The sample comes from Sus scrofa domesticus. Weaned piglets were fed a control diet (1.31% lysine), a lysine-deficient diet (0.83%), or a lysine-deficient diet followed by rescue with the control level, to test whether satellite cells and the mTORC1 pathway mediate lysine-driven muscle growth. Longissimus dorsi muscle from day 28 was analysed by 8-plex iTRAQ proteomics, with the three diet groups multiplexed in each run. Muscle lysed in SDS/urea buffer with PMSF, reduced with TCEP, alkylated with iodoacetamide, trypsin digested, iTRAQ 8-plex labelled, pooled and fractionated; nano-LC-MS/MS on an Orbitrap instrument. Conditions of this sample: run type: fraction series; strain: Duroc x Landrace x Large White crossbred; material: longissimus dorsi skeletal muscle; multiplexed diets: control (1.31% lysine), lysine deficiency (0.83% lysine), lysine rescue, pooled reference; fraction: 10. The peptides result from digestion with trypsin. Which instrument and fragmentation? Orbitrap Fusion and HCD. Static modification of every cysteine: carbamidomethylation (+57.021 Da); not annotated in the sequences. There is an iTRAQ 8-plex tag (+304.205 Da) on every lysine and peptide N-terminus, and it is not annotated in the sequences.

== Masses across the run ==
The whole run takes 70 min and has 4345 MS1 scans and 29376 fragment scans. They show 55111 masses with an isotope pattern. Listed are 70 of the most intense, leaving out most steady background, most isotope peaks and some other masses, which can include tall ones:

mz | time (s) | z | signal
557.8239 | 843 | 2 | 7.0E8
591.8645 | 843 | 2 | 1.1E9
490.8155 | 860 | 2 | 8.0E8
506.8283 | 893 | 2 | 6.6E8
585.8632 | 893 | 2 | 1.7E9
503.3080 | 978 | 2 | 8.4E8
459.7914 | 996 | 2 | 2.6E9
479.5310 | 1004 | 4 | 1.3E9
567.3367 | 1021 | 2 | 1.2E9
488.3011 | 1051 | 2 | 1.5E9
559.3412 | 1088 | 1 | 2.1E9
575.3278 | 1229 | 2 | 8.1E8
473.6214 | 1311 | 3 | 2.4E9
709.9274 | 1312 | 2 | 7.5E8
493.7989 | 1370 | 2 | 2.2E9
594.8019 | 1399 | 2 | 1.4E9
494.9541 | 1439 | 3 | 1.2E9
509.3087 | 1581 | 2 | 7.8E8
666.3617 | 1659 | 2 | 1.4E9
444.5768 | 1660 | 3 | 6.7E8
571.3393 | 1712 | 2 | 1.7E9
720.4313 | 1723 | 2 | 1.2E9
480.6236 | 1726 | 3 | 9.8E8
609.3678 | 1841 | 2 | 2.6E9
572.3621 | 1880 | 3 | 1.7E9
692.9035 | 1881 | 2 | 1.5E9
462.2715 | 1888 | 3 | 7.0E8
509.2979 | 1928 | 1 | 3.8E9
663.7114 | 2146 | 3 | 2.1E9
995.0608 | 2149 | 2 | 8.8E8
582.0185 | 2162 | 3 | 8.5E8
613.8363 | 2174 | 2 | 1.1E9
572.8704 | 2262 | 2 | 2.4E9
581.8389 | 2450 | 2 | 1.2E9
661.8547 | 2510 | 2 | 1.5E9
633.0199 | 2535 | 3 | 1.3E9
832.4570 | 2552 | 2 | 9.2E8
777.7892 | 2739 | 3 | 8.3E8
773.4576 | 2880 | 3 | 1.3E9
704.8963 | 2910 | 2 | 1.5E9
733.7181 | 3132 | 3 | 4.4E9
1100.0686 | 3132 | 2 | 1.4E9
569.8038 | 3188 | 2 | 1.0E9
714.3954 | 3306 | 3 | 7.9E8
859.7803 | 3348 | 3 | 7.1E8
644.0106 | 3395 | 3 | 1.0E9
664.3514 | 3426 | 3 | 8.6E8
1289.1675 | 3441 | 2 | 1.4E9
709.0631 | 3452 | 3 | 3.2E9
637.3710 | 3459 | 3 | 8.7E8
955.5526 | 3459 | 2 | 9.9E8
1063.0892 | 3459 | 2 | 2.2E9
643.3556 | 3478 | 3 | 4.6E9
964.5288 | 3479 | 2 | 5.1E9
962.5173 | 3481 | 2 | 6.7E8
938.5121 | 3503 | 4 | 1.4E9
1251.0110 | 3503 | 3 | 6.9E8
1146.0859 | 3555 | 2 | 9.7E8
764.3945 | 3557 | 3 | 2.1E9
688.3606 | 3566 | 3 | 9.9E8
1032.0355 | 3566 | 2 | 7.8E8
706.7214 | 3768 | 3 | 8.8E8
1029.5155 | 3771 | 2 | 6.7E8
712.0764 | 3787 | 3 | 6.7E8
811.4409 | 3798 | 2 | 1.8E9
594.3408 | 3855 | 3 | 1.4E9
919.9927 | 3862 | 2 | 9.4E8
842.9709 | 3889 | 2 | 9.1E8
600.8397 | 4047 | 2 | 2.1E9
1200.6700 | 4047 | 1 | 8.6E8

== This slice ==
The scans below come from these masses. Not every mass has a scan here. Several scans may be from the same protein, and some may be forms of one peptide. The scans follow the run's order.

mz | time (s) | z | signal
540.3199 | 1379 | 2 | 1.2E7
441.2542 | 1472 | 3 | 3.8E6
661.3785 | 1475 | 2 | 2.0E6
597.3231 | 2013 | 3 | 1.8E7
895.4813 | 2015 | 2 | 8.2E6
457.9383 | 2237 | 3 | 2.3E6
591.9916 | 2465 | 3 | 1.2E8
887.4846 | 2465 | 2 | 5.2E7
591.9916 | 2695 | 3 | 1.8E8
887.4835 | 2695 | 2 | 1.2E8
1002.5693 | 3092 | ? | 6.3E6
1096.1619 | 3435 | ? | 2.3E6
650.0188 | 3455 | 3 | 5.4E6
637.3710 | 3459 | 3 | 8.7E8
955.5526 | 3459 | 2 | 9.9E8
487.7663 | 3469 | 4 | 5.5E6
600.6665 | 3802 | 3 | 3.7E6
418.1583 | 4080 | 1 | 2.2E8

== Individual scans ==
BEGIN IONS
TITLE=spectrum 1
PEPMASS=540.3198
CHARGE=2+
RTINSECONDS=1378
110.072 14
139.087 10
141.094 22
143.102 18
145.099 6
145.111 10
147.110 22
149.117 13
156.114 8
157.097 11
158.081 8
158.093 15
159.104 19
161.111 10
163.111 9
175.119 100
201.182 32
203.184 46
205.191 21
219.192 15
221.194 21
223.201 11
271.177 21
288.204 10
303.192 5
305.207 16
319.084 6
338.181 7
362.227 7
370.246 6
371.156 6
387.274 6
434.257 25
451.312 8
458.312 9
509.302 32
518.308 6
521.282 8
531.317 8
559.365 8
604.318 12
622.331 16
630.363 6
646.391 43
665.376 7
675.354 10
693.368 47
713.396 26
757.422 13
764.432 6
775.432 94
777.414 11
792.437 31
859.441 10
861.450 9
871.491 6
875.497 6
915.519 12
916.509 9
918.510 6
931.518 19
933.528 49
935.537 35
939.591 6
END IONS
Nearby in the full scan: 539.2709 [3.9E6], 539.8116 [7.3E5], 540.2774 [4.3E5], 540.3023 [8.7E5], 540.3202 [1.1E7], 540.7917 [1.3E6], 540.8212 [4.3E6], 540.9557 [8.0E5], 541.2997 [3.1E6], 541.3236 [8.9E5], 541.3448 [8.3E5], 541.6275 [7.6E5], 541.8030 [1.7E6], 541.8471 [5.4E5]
What each peak is: y1 +R (175.119); y2 +L (288.204); y4 +GI (458.312); y5 +T (559.365); y6 +S (646.391); b1 +E (434.257); b2 +S (521.282); b3 +T (622.331); b5 +GI (792.437); y1-17 (158.093); y2-17 (271.177); b3-18 (604.318); p-18^2+ (531.317)
Possible identities:
#1 ESTGILR	0.50
#2 something else	0.50
From: Thioredoxin domain containing 16 (A0A8D1B1D4), if the peptide is right

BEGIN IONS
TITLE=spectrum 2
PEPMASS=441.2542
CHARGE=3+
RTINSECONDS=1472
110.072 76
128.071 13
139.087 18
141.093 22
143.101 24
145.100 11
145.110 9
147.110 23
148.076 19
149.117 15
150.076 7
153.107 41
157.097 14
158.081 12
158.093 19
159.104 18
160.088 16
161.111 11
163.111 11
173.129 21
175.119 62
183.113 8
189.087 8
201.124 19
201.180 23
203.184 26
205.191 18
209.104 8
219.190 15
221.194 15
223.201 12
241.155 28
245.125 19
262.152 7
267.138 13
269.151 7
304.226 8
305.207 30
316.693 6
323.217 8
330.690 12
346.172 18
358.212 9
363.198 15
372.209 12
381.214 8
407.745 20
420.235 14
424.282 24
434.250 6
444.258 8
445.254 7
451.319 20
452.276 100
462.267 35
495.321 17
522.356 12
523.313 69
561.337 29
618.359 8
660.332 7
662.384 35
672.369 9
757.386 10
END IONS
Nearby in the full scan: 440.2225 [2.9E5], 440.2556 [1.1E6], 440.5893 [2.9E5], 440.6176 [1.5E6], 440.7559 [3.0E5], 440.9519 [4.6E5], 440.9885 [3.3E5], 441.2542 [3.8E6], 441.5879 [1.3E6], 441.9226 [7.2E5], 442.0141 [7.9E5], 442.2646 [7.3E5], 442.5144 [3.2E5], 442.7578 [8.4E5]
What each peak is: y1 +R (175.119); y2 +S (262.152); y3 +T (363.198); y4 +V (462.267); y5 +V (561.337); y6 +T (662.384); b1 +F (452.276); b2 +A (523.313); b3^2+ +H (330.690); b4^2+ +T (381.214); y1-17 (158.093); y2-17 (245.125); y3-17 (346.172); y4-18 (444.258); b4-18^2+ (372.209); a1 (424.282); a2 (495.321); int. TV-28 (173.129); int. TV-18 (183.113); int. TS (189.087); int. TV (201.124); int. AH (209.104); imm. H (110.072)
Possible identities:
#1 FAHTVVTSR	0.99
From: Inter-alpha-trypsin inhibitor heavy chain H4 (ITIH4, P79263)

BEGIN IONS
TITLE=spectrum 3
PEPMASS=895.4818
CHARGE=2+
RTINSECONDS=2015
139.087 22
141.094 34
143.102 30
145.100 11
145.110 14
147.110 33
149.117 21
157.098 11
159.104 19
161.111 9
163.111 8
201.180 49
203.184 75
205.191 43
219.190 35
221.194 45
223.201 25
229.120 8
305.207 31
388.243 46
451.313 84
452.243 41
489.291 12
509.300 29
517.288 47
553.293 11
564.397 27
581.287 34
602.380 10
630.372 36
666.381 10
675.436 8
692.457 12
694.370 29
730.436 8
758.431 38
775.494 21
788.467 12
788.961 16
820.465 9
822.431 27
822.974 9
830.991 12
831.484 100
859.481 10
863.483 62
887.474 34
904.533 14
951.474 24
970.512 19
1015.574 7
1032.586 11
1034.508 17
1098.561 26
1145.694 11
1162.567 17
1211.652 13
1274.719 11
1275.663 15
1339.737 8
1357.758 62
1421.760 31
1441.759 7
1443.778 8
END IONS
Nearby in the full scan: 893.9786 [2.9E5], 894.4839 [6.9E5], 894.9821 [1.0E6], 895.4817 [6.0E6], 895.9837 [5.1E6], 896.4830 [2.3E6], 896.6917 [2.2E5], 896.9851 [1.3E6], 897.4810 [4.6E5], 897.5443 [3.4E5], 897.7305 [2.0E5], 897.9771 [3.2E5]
What each peak is: y1 +K (451.313); y2 +L (564.397); y3 +Q (692.457); b1 +M[Oxidation] (452.243); b2 +E (581.287); b3 +I (694.370); b4 +Q (822.431); b5 +E (951.474); y3-17 (675.436); y4-64 (775.494); y5-64 (904.533); y6-64 (1032.586); y8-64 (1274.719); b2-64 (517.288); b3-64 (630.372); b4-64 (758.431); b5-64 (887.474); b6-64 (1034.508); b7-64 (1162.567); a2 (553.293); a3 (666.381); p-64^2+ (863.483)
Possible identities:
#1 M[Oxidation]EIQEM[Oxidation]QLK	0.50
#2 M[Oxidation]ELQEM[Oxidation]QLK	0.50
From: a variant or close relative of Tropomyosin alpha-1 chain (TPM1, P42639)

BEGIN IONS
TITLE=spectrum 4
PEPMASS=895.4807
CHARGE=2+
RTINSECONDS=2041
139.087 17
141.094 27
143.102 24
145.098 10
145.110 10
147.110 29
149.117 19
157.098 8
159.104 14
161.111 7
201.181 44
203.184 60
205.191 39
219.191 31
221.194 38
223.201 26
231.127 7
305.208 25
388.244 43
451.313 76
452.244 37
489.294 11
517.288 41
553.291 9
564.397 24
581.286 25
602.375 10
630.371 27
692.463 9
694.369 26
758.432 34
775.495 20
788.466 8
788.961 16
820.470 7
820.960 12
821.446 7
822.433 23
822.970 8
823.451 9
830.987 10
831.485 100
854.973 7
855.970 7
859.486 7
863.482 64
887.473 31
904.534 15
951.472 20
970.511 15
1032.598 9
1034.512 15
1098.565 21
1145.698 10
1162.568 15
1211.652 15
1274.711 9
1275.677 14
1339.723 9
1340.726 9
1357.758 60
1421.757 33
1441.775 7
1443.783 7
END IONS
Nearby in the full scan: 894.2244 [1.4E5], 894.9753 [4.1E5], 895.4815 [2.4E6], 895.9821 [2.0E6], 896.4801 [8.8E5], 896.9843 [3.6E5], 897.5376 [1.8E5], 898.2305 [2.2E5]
What each peak is: y1 +K (451.313); y2 +L (564.397); y3 +Q (692.463); b1 +M[Oxidation] (452.244); b2 +E (581.286); b3 +I (694.369); b4 +Q (822.433); b5 +E (951.472); y4-64 (775.495); y5-64 (904.534); y6-64 (1032.598); y8-64 (1274.711); b2-64 (517.288); b3-64 (630.371); b4-64 (758.432); b5-64 (887.473); b6-64 (1034.512); b7-64 (1162.568); a2 (553.291); p-64^2+ (863.482); cleaved tag (305.208)
Possible identities:
#1 M[Oxidation]EIQEM[Oxidation]QLK	0.50
#2 M[Oxidation]ELQEM[Oxidation]QLK	0.50
From: a variant or close relative of Tropomyosin alpha-1 chain (TPM1, P42639)

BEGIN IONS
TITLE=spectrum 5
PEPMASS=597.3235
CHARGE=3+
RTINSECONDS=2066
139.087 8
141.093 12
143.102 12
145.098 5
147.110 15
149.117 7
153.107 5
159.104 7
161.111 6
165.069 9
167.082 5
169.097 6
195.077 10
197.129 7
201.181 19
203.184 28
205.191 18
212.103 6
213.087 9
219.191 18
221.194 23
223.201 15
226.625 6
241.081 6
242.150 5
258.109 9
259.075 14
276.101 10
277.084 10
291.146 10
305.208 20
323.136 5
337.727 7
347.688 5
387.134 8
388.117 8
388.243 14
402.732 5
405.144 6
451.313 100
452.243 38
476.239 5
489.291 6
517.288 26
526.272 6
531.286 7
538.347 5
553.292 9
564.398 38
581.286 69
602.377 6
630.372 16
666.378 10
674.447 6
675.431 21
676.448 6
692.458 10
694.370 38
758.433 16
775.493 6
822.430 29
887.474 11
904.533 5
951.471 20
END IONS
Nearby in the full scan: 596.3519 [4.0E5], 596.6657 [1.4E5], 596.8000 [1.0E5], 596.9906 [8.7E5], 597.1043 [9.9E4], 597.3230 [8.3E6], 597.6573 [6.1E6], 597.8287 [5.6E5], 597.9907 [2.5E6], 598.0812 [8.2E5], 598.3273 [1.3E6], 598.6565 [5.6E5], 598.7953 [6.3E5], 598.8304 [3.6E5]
What each peak is: y1 +K (451.313); y2 +L (564.398); y3 +Q (692.458); b1 +M[Oxidation] (452.243); b2 +E (581.286); b3 +I (694.370); b4 +Q (822.430); b5 +E (951.471); y3-18 (674.447); y3-17 (675.431); y4-64 (775.493); y5-64 (904.533); b2-64 (517.288); b3-64 (630.372); b4-64 (758.433); b5-64 (887.474); a2 (553.292); a3 (666.378); int. IQ (242.150); int. EM[Oxidation]-18 (259.075); int. M[Oxidation]Q (276.101); int. EM[Oxidation] (277.084); int. QEM[Oxidation] (405.144); cleaved tag (305.208)
Possible identities:
#1 M[Oxidation]EIQEM[Oxidation]QLK	0.50
#2 M[Oxidation]ELQEM[Oxidation]QLK	0.50
From: a variant or close relative of Tropomyosin alpha-1 chain (TPM1, P42639)

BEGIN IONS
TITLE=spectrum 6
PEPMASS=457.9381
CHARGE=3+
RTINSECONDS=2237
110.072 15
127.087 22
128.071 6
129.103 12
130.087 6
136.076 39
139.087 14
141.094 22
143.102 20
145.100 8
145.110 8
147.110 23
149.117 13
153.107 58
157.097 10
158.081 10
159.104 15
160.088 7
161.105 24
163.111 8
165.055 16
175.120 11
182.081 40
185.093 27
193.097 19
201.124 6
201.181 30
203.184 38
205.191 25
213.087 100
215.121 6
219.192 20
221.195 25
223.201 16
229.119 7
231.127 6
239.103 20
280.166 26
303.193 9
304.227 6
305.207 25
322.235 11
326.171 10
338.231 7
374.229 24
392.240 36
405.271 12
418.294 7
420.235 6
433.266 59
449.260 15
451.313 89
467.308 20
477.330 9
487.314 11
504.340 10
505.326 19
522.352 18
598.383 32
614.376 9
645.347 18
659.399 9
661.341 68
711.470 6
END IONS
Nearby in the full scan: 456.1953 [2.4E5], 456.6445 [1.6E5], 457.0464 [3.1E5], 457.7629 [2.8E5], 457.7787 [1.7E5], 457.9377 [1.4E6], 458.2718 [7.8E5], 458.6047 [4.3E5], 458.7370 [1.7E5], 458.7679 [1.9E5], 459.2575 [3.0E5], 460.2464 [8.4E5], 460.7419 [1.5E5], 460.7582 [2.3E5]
What each peak is: no assignments
Possible identities: unidentified

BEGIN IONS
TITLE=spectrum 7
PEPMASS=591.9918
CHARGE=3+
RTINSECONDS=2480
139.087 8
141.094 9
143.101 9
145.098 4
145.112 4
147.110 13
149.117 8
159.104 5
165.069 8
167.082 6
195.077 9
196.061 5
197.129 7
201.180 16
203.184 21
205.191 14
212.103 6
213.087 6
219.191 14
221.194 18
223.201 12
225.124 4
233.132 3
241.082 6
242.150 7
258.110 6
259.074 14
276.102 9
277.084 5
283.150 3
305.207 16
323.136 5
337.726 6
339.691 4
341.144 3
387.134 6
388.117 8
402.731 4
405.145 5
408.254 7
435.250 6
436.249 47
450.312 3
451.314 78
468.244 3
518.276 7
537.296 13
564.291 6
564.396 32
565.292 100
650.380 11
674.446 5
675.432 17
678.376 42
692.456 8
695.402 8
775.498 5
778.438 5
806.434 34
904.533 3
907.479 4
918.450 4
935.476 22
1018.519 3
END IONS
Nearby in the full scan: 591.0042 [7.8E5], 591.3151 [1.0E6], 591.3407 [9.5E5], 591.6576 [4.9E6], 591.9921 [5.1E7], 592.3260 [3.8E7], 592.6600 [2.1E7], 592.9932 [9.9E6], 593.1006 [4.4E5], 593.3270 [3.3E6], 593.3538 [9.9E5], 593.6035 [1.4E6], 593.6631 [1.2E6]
What each peak is: y1 +K (451.314); y2 +L (564.396); y3 +Q (692.456); b1 +M (436.249); b2 +E (565.292); b3 +I (678.376); b4 +Q (806.434); b5 +E (935.476); y3-18 (674.446); y3-17 (675.432); y4-64 (775.498); y5-64 (904.533); b5-17 (918.450); a1 (408.254); a2 (537.296); a3 (650.380); a4 (778.438); a5 (907.479); int. IQ (242.150); int. EM[Oxidation]-18 (259.074); int. M[Oxidation]Q (276.102); int. EM[Oxidation] (277.084)
Possible identities:
#1 MEIQEM[Oxidation]QLK	0.50
#2 MELQEM[Oxidation]QLK	0.50
From: a variant or close relative of Tropomyosin alpha-1 chain (TPM1, P42639)

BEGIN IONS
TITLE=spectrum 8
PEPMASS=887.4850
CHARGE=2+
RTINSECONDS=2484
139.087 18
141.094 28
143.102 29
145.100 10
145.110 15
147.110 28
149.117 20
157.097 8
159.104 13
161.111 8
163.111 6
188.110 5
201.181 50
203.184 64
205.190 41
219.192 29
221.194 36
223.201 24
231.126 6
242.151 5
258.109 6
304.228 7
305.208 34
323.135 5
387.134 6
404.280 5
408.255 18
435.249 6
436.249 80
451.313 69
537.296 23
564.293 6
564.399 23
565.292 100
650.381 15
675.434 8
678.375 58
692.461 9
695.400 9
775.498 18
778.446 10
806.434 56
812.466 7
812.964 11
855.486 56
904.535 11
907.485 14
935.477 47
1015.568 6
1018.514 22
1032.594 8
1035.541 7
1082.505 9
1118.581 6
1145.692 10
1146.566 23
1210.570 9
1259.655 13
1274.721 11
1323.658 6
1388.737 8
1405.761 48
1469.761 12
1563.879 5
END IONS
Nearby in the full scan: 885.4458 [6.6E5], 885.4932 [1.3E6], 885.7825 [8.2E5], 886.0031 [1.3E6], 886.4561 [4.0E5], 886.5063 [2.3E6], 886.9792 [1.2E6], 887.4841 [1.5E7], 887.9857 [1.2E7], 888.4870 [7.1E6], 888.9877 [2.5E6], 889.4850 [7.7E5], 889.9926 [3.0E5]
What each peak is: y1 +K (451.313); y2 +L (564.399); y3 +Q (692.461); b1 +M (436.249); b2 +E (565.292); b3 +I (678.375); b4 +Q (806.434); b5 +E (935.477); b6 +M[Oxidation] (1082.505); b7 +Q (1210.570); b8 +L (1323.658); y3-17 (675.434); y4-64 (775.498); y5-64 (904.535); y6-64 (1032.594); y8-64 (1274.721); b6-64 (1018.514); b7-64 (1146.566); b8-64 (1259.655); a1 (408.255); a2 (537.296); a3 (650.381); a5 (907.485); p-64^2+ (855.486)
Possible identities:
#1 MEIQEM[Oxidation]QLK	0.50
#2 MELQEM[Oxidation]QLK	0.50
From: a variant or close relative of Tropomyosin alpha-1 chain (TPM1, P42639)

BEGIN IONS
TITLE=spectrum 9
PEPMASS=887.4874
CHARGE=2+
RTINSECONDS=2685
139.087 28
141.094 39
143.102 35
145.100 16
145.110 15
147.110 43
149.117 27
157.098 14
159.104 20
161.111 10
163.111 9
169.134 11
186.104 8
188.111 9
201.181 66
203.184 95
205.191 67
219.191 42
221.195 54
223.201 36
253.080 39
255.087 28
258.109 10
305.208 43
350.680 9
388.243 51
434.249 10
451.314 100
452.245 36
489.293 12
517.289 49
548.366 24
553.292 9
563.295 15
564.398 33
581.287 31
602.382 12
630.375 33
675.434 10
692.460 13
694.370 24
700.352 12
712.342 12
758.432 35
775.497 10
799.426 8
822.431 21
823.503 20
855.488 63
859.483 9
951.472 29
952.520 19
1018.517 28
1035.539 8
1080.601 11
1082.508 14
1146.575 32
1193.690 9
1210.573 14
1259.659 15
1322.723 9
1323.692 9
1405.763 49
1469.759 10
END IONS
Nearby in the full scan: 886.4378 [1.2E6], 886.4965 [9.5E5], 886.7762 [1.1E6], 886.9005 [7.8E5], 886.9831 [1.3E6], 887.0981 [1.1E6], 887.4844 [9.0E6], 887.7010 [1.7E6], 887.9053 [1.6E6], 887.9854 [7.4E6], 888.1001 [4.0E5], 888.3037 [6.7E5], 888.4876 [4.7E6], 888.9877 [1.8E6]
What each peak is: y1 +K (451.314); y2 +L (564.398); y3 +Q (692.460); y4 +M (823.503); y6 +QE (1080.601); y7 +I (1193.690); y8 +E (1322.723); b1 +M[Oxidation] (452.245); b2 +E (581.287); b3 +I (694.370); b4 +Q (822.431); b5 +E (951.472); b6 +M (1082.508); b7 +Q (1210.573); y3-17 (675.434); b2-64 (517.289); b3-64 (630.375); b4-64 (758.432); b6-64 (1018.517); b7-64 (1146.575); b8-64 (1259.659); a2 (553.292); p-64^2+ (855.488)
Possible identities:
#1 M[Oxidation]EIQEMQLK	0.50
#2 M[Oxidation]ELQEMQLK	0.50
From: a variant or close relative of Tropomyosin alpha-1 chain (TPM1, P42639)

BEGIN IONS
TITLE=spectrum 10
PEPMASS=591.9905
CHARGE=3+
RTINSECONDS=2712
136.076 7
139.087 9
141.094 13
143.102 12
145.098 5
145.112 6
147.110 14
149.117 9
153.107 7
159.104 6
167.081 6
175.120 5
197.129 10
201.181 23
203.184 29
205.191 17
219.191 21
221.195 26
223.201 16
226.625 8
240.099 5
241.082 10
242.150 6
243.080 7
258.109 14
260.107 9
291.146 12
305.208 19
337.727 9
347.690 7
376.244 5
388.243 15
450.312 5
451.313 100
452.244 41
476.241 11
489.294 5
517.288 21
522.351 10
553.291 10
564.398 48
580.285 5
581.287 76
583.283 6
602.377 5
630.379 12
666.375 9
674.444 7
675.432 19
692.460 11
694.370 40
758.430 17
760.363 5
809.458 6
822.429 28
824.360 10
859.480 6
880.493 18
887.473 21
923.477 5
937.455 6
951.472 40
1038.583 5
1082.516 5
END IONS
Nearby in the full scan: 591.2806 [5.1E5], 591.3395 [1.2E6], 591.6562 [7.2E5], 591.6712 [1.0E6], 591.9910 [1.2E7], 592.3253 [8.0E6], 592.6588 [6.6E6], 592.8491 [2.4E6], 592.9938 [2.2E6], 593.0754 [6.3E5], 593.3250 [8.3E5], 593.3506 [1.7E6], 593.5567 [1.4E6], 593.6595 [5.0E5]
What each peak is: y1 +K (451.313); y2 +L (564.398); y3 +Q (692.460); b1 +M[Oxidation] (452.244); b2 +E (581.287); b3 +I (694.370); b4 +Q (822.429); b5 +E (951.472); b6 +M (1082.516); y3-18 (674.444); y3-17 (675.432); b2-64 (517.288); b4-64 (758.430); b5-64 (887.473); a2 (553.291); a3 (666.375); a5 (923.477); int. QE-18 (240.099); int. IQ (242.150); int. QE (258.109); int. MQ (260.107)
Possible identities:
#1 M[Oxidation]EIQEMQLK	0.50
#2 M[Oxidation]ELQEMQLK	0.50
From: a variant or close relative of Tropomyosin alpha-1 chain (TPM1, P42639)

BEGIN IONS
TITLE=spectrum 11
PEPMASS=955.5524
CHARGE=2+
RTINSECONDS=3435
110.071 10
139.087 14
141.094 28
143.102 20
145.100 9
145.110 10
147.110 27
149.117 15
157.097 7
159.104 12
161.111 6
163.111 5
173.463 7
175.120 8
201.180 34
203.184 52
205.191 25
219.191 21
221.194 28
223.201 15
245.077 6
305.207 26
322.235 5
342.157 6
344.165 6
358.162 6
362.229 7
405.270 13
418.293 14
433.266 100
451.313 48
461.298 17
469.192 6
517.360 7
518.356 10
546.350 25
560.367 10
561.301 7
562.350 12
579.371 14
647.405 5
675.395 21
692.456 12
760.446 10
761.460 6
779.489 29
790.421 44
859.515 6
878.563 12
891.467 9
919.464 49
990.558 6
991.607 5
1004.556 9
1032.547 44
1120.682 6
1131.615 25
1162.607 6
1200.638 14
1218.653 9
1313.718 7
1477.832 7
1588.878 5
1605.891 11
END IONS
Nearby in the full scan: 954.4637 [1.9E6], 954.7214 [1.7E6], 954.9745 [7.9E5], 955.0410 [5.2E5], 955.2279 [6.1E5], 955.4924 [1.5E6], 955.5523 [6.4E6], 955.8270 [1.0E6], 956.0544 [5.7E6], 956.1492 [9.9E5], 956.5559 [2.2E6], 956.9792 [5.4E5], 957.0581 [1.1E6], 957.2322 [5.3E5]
What each peak is: y1 +K (451.313); y2 +Q (579.371); y3 +L (692.456); y4 +S (779.489); y5 +V (878.563); y7 +EL (1120.682); y10 +LED (1477.832); b1 +Q (433.266); b2 +L (546.350); b3 +E (675.395); b4 +D (790.421); b5 +E (919.464); b6 +L (1032.547); b7 +V (1131.615); b8 +S (1218.653); y2-17 (562.350); b8-18 (1200.638); b9-18 (1313.718); a1 (405.270); a2 (518.356); a3 (647.405); a5 (891.467); a6 (1004.556); int. ED (245.077)
Possible identities:
#1 QLEDELVSLQK	0.99
From: a variant or close relative of Tropomyosin alpha-1 chain (TPM1, P42639)

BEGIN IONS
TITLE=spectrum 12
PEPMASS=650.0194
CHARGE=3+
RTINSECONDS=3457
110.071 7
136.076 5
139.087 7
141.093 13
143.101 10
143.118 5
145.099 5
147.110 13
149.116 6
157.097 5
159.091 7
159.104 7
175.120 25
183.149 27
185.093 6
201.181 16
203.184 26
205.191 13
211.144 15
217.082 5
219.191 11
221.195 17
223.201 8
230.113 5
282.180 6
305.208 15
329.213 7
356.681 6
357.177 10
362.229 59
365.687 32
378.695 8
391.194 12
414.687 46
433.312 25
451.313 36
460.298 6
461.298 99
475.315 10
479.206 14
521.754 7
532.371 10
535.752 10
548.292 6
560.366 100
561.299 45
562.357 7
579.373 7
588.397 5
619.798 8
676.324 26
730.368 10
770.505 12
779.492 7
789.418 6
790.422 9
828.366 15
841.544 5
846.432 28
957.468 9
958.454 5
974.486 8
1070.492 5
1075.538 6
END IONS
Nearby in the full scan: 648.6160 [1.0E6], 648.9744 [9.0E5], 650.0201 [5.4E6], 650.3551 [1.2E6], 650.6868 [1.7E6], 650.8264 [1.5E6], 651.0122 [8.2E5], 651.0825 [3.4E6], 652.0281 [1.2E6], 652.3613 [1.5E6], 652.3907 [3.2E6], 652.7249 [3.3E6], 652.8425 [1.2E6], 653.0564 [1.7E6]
What each peak is: y1 +K (451.313); y2 +Q (579.373); y4 +SL (779.492); b4 (828.366); b6 +EL (1070.492)
Possible identities:
#1 QLEDELVSLQK and a calcium ion in place of two protons (+37.947 Da), position not fixed by the fragments	0.40
#2 something else	0.60
From: a variant or close relative of Tropomyosin alpha-1 chain (TPM1, P42639), if the peptide is right

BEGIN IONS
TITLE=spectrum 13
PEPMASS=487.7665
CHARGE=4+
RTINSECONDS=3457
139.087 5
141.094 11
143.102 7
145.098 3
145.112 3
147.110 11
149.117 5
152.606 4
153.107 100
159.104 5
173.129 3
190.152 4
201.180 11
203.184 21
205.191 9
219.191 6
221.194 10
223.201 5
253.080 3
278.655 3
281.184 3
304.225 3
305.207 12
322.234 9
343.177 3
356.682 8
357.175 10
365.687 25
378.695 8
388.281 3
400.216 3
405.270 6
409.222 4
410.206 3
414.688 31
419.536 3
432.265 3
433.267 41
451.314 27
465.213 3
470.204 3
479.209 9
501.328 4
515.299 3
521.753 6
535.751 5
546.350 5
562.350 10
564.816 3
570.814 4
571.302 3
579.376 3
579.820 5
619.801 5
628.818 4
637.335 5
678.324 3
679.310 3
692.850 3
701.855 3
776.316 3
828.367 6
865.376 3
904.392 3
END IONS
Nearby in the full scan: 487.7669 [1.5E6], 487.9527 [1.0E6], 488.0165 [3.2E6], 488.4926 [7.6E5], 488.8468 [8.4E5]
What each peak is: no assignments
Possible identities: none found

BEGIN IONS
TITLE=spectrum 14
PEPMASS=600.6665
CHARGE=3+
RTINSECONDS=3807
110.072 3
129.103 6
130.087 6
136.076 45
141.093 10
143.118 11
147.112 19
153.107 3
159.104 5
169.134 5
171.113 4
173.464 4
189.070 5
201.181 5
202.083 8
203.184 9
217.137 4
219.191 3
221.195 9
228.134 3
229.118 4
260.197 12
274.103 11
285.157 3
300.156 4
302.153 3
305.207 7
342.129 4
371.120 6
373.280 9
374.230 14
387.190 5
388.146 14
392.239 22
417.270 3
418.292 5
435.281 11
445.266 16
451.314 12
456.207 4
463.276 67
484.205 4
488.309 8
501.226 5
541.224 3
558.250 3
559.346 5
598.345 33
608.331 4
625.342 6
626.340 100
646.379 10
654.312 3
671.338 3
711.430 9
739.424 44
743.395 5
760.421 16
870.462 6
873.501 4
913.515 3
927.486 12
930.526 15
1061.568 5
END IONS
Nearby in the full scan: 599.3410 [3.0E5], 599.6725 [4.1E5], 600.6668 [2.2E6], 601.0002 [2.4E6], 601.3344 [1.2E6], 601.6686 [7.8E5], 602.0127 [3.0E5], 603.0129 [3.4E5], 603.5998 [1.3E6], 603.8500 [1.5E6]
What each peak is: no assignments
Possible identities: no peptide assigned

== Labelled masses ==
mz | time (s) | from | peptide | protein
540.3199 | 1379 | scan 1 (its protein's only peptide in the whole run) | ESTGILR (only a guess) | Thioredoxin domain containing 16 (A0A8D1B1D4), if the peptide is right (rests on one peptide)
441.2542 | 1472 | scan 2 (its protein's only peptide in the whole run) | FAHTVVTSR | ITIH4 (rests on one peptide)
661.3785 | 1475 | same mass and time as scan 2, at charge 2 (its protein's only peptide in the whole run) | FAHTVVTSR | ITIH4 (rests on one peptide)
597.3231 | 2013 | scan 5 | M[Oxidation]EIQEM[Oxidation]QLK (I or L uncertain) | a variant or close relative of TPM1
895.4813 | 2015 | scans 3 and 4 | M[Oxidation]EIQEM[Oxidation]QLK (I or L uncertain) | a variant or close relative of TPM1
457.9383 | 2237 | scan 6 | not assigned | -
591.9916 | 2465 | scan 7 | MEIQEM[Oxidation]QLK (I or L uncertain) | a variant or close relative of TPM1
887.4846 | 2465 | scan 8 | MEIQEM[Oxidation]QLK (I or L uncertain) | a variant or close relative of TPM1
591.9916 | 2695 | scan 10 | M[Oxidation]EIQEMQLK (I or L uncertain) | a variant or close relative of TPM1
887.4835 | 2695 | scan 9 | M[Oxidation]EIQEMQLK (I or L uncertain) | a variant or close relative of TPM1
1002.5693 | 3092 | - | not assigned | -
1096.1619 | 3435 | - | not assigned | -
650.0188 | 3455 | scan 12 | QLEDELVSLQK with a calcium ion in place of two protons (+37.947 Da) (unlocalised) (only a guess) | a variant or close relative of TPM1, if the peptide is right
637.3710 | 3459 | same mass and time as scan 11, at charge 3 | QLEDELVSLQK | a variant or close relative of TPM1
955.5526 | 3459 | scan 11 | QLEDELVSLQK | a variant or close relative of TPM1
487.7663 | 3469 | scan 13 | not assigned | -
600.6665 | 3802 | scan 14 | not assigned | -
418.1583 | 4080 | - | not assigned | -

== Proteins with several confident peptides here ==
- Scans 3, 4, 5, 7, 8, 9, 10 and 11: 2 peptides of Tropomyosin alpha-1 chain (TPM1, P42639) or of its close relatives. Scan 12 may belong here too.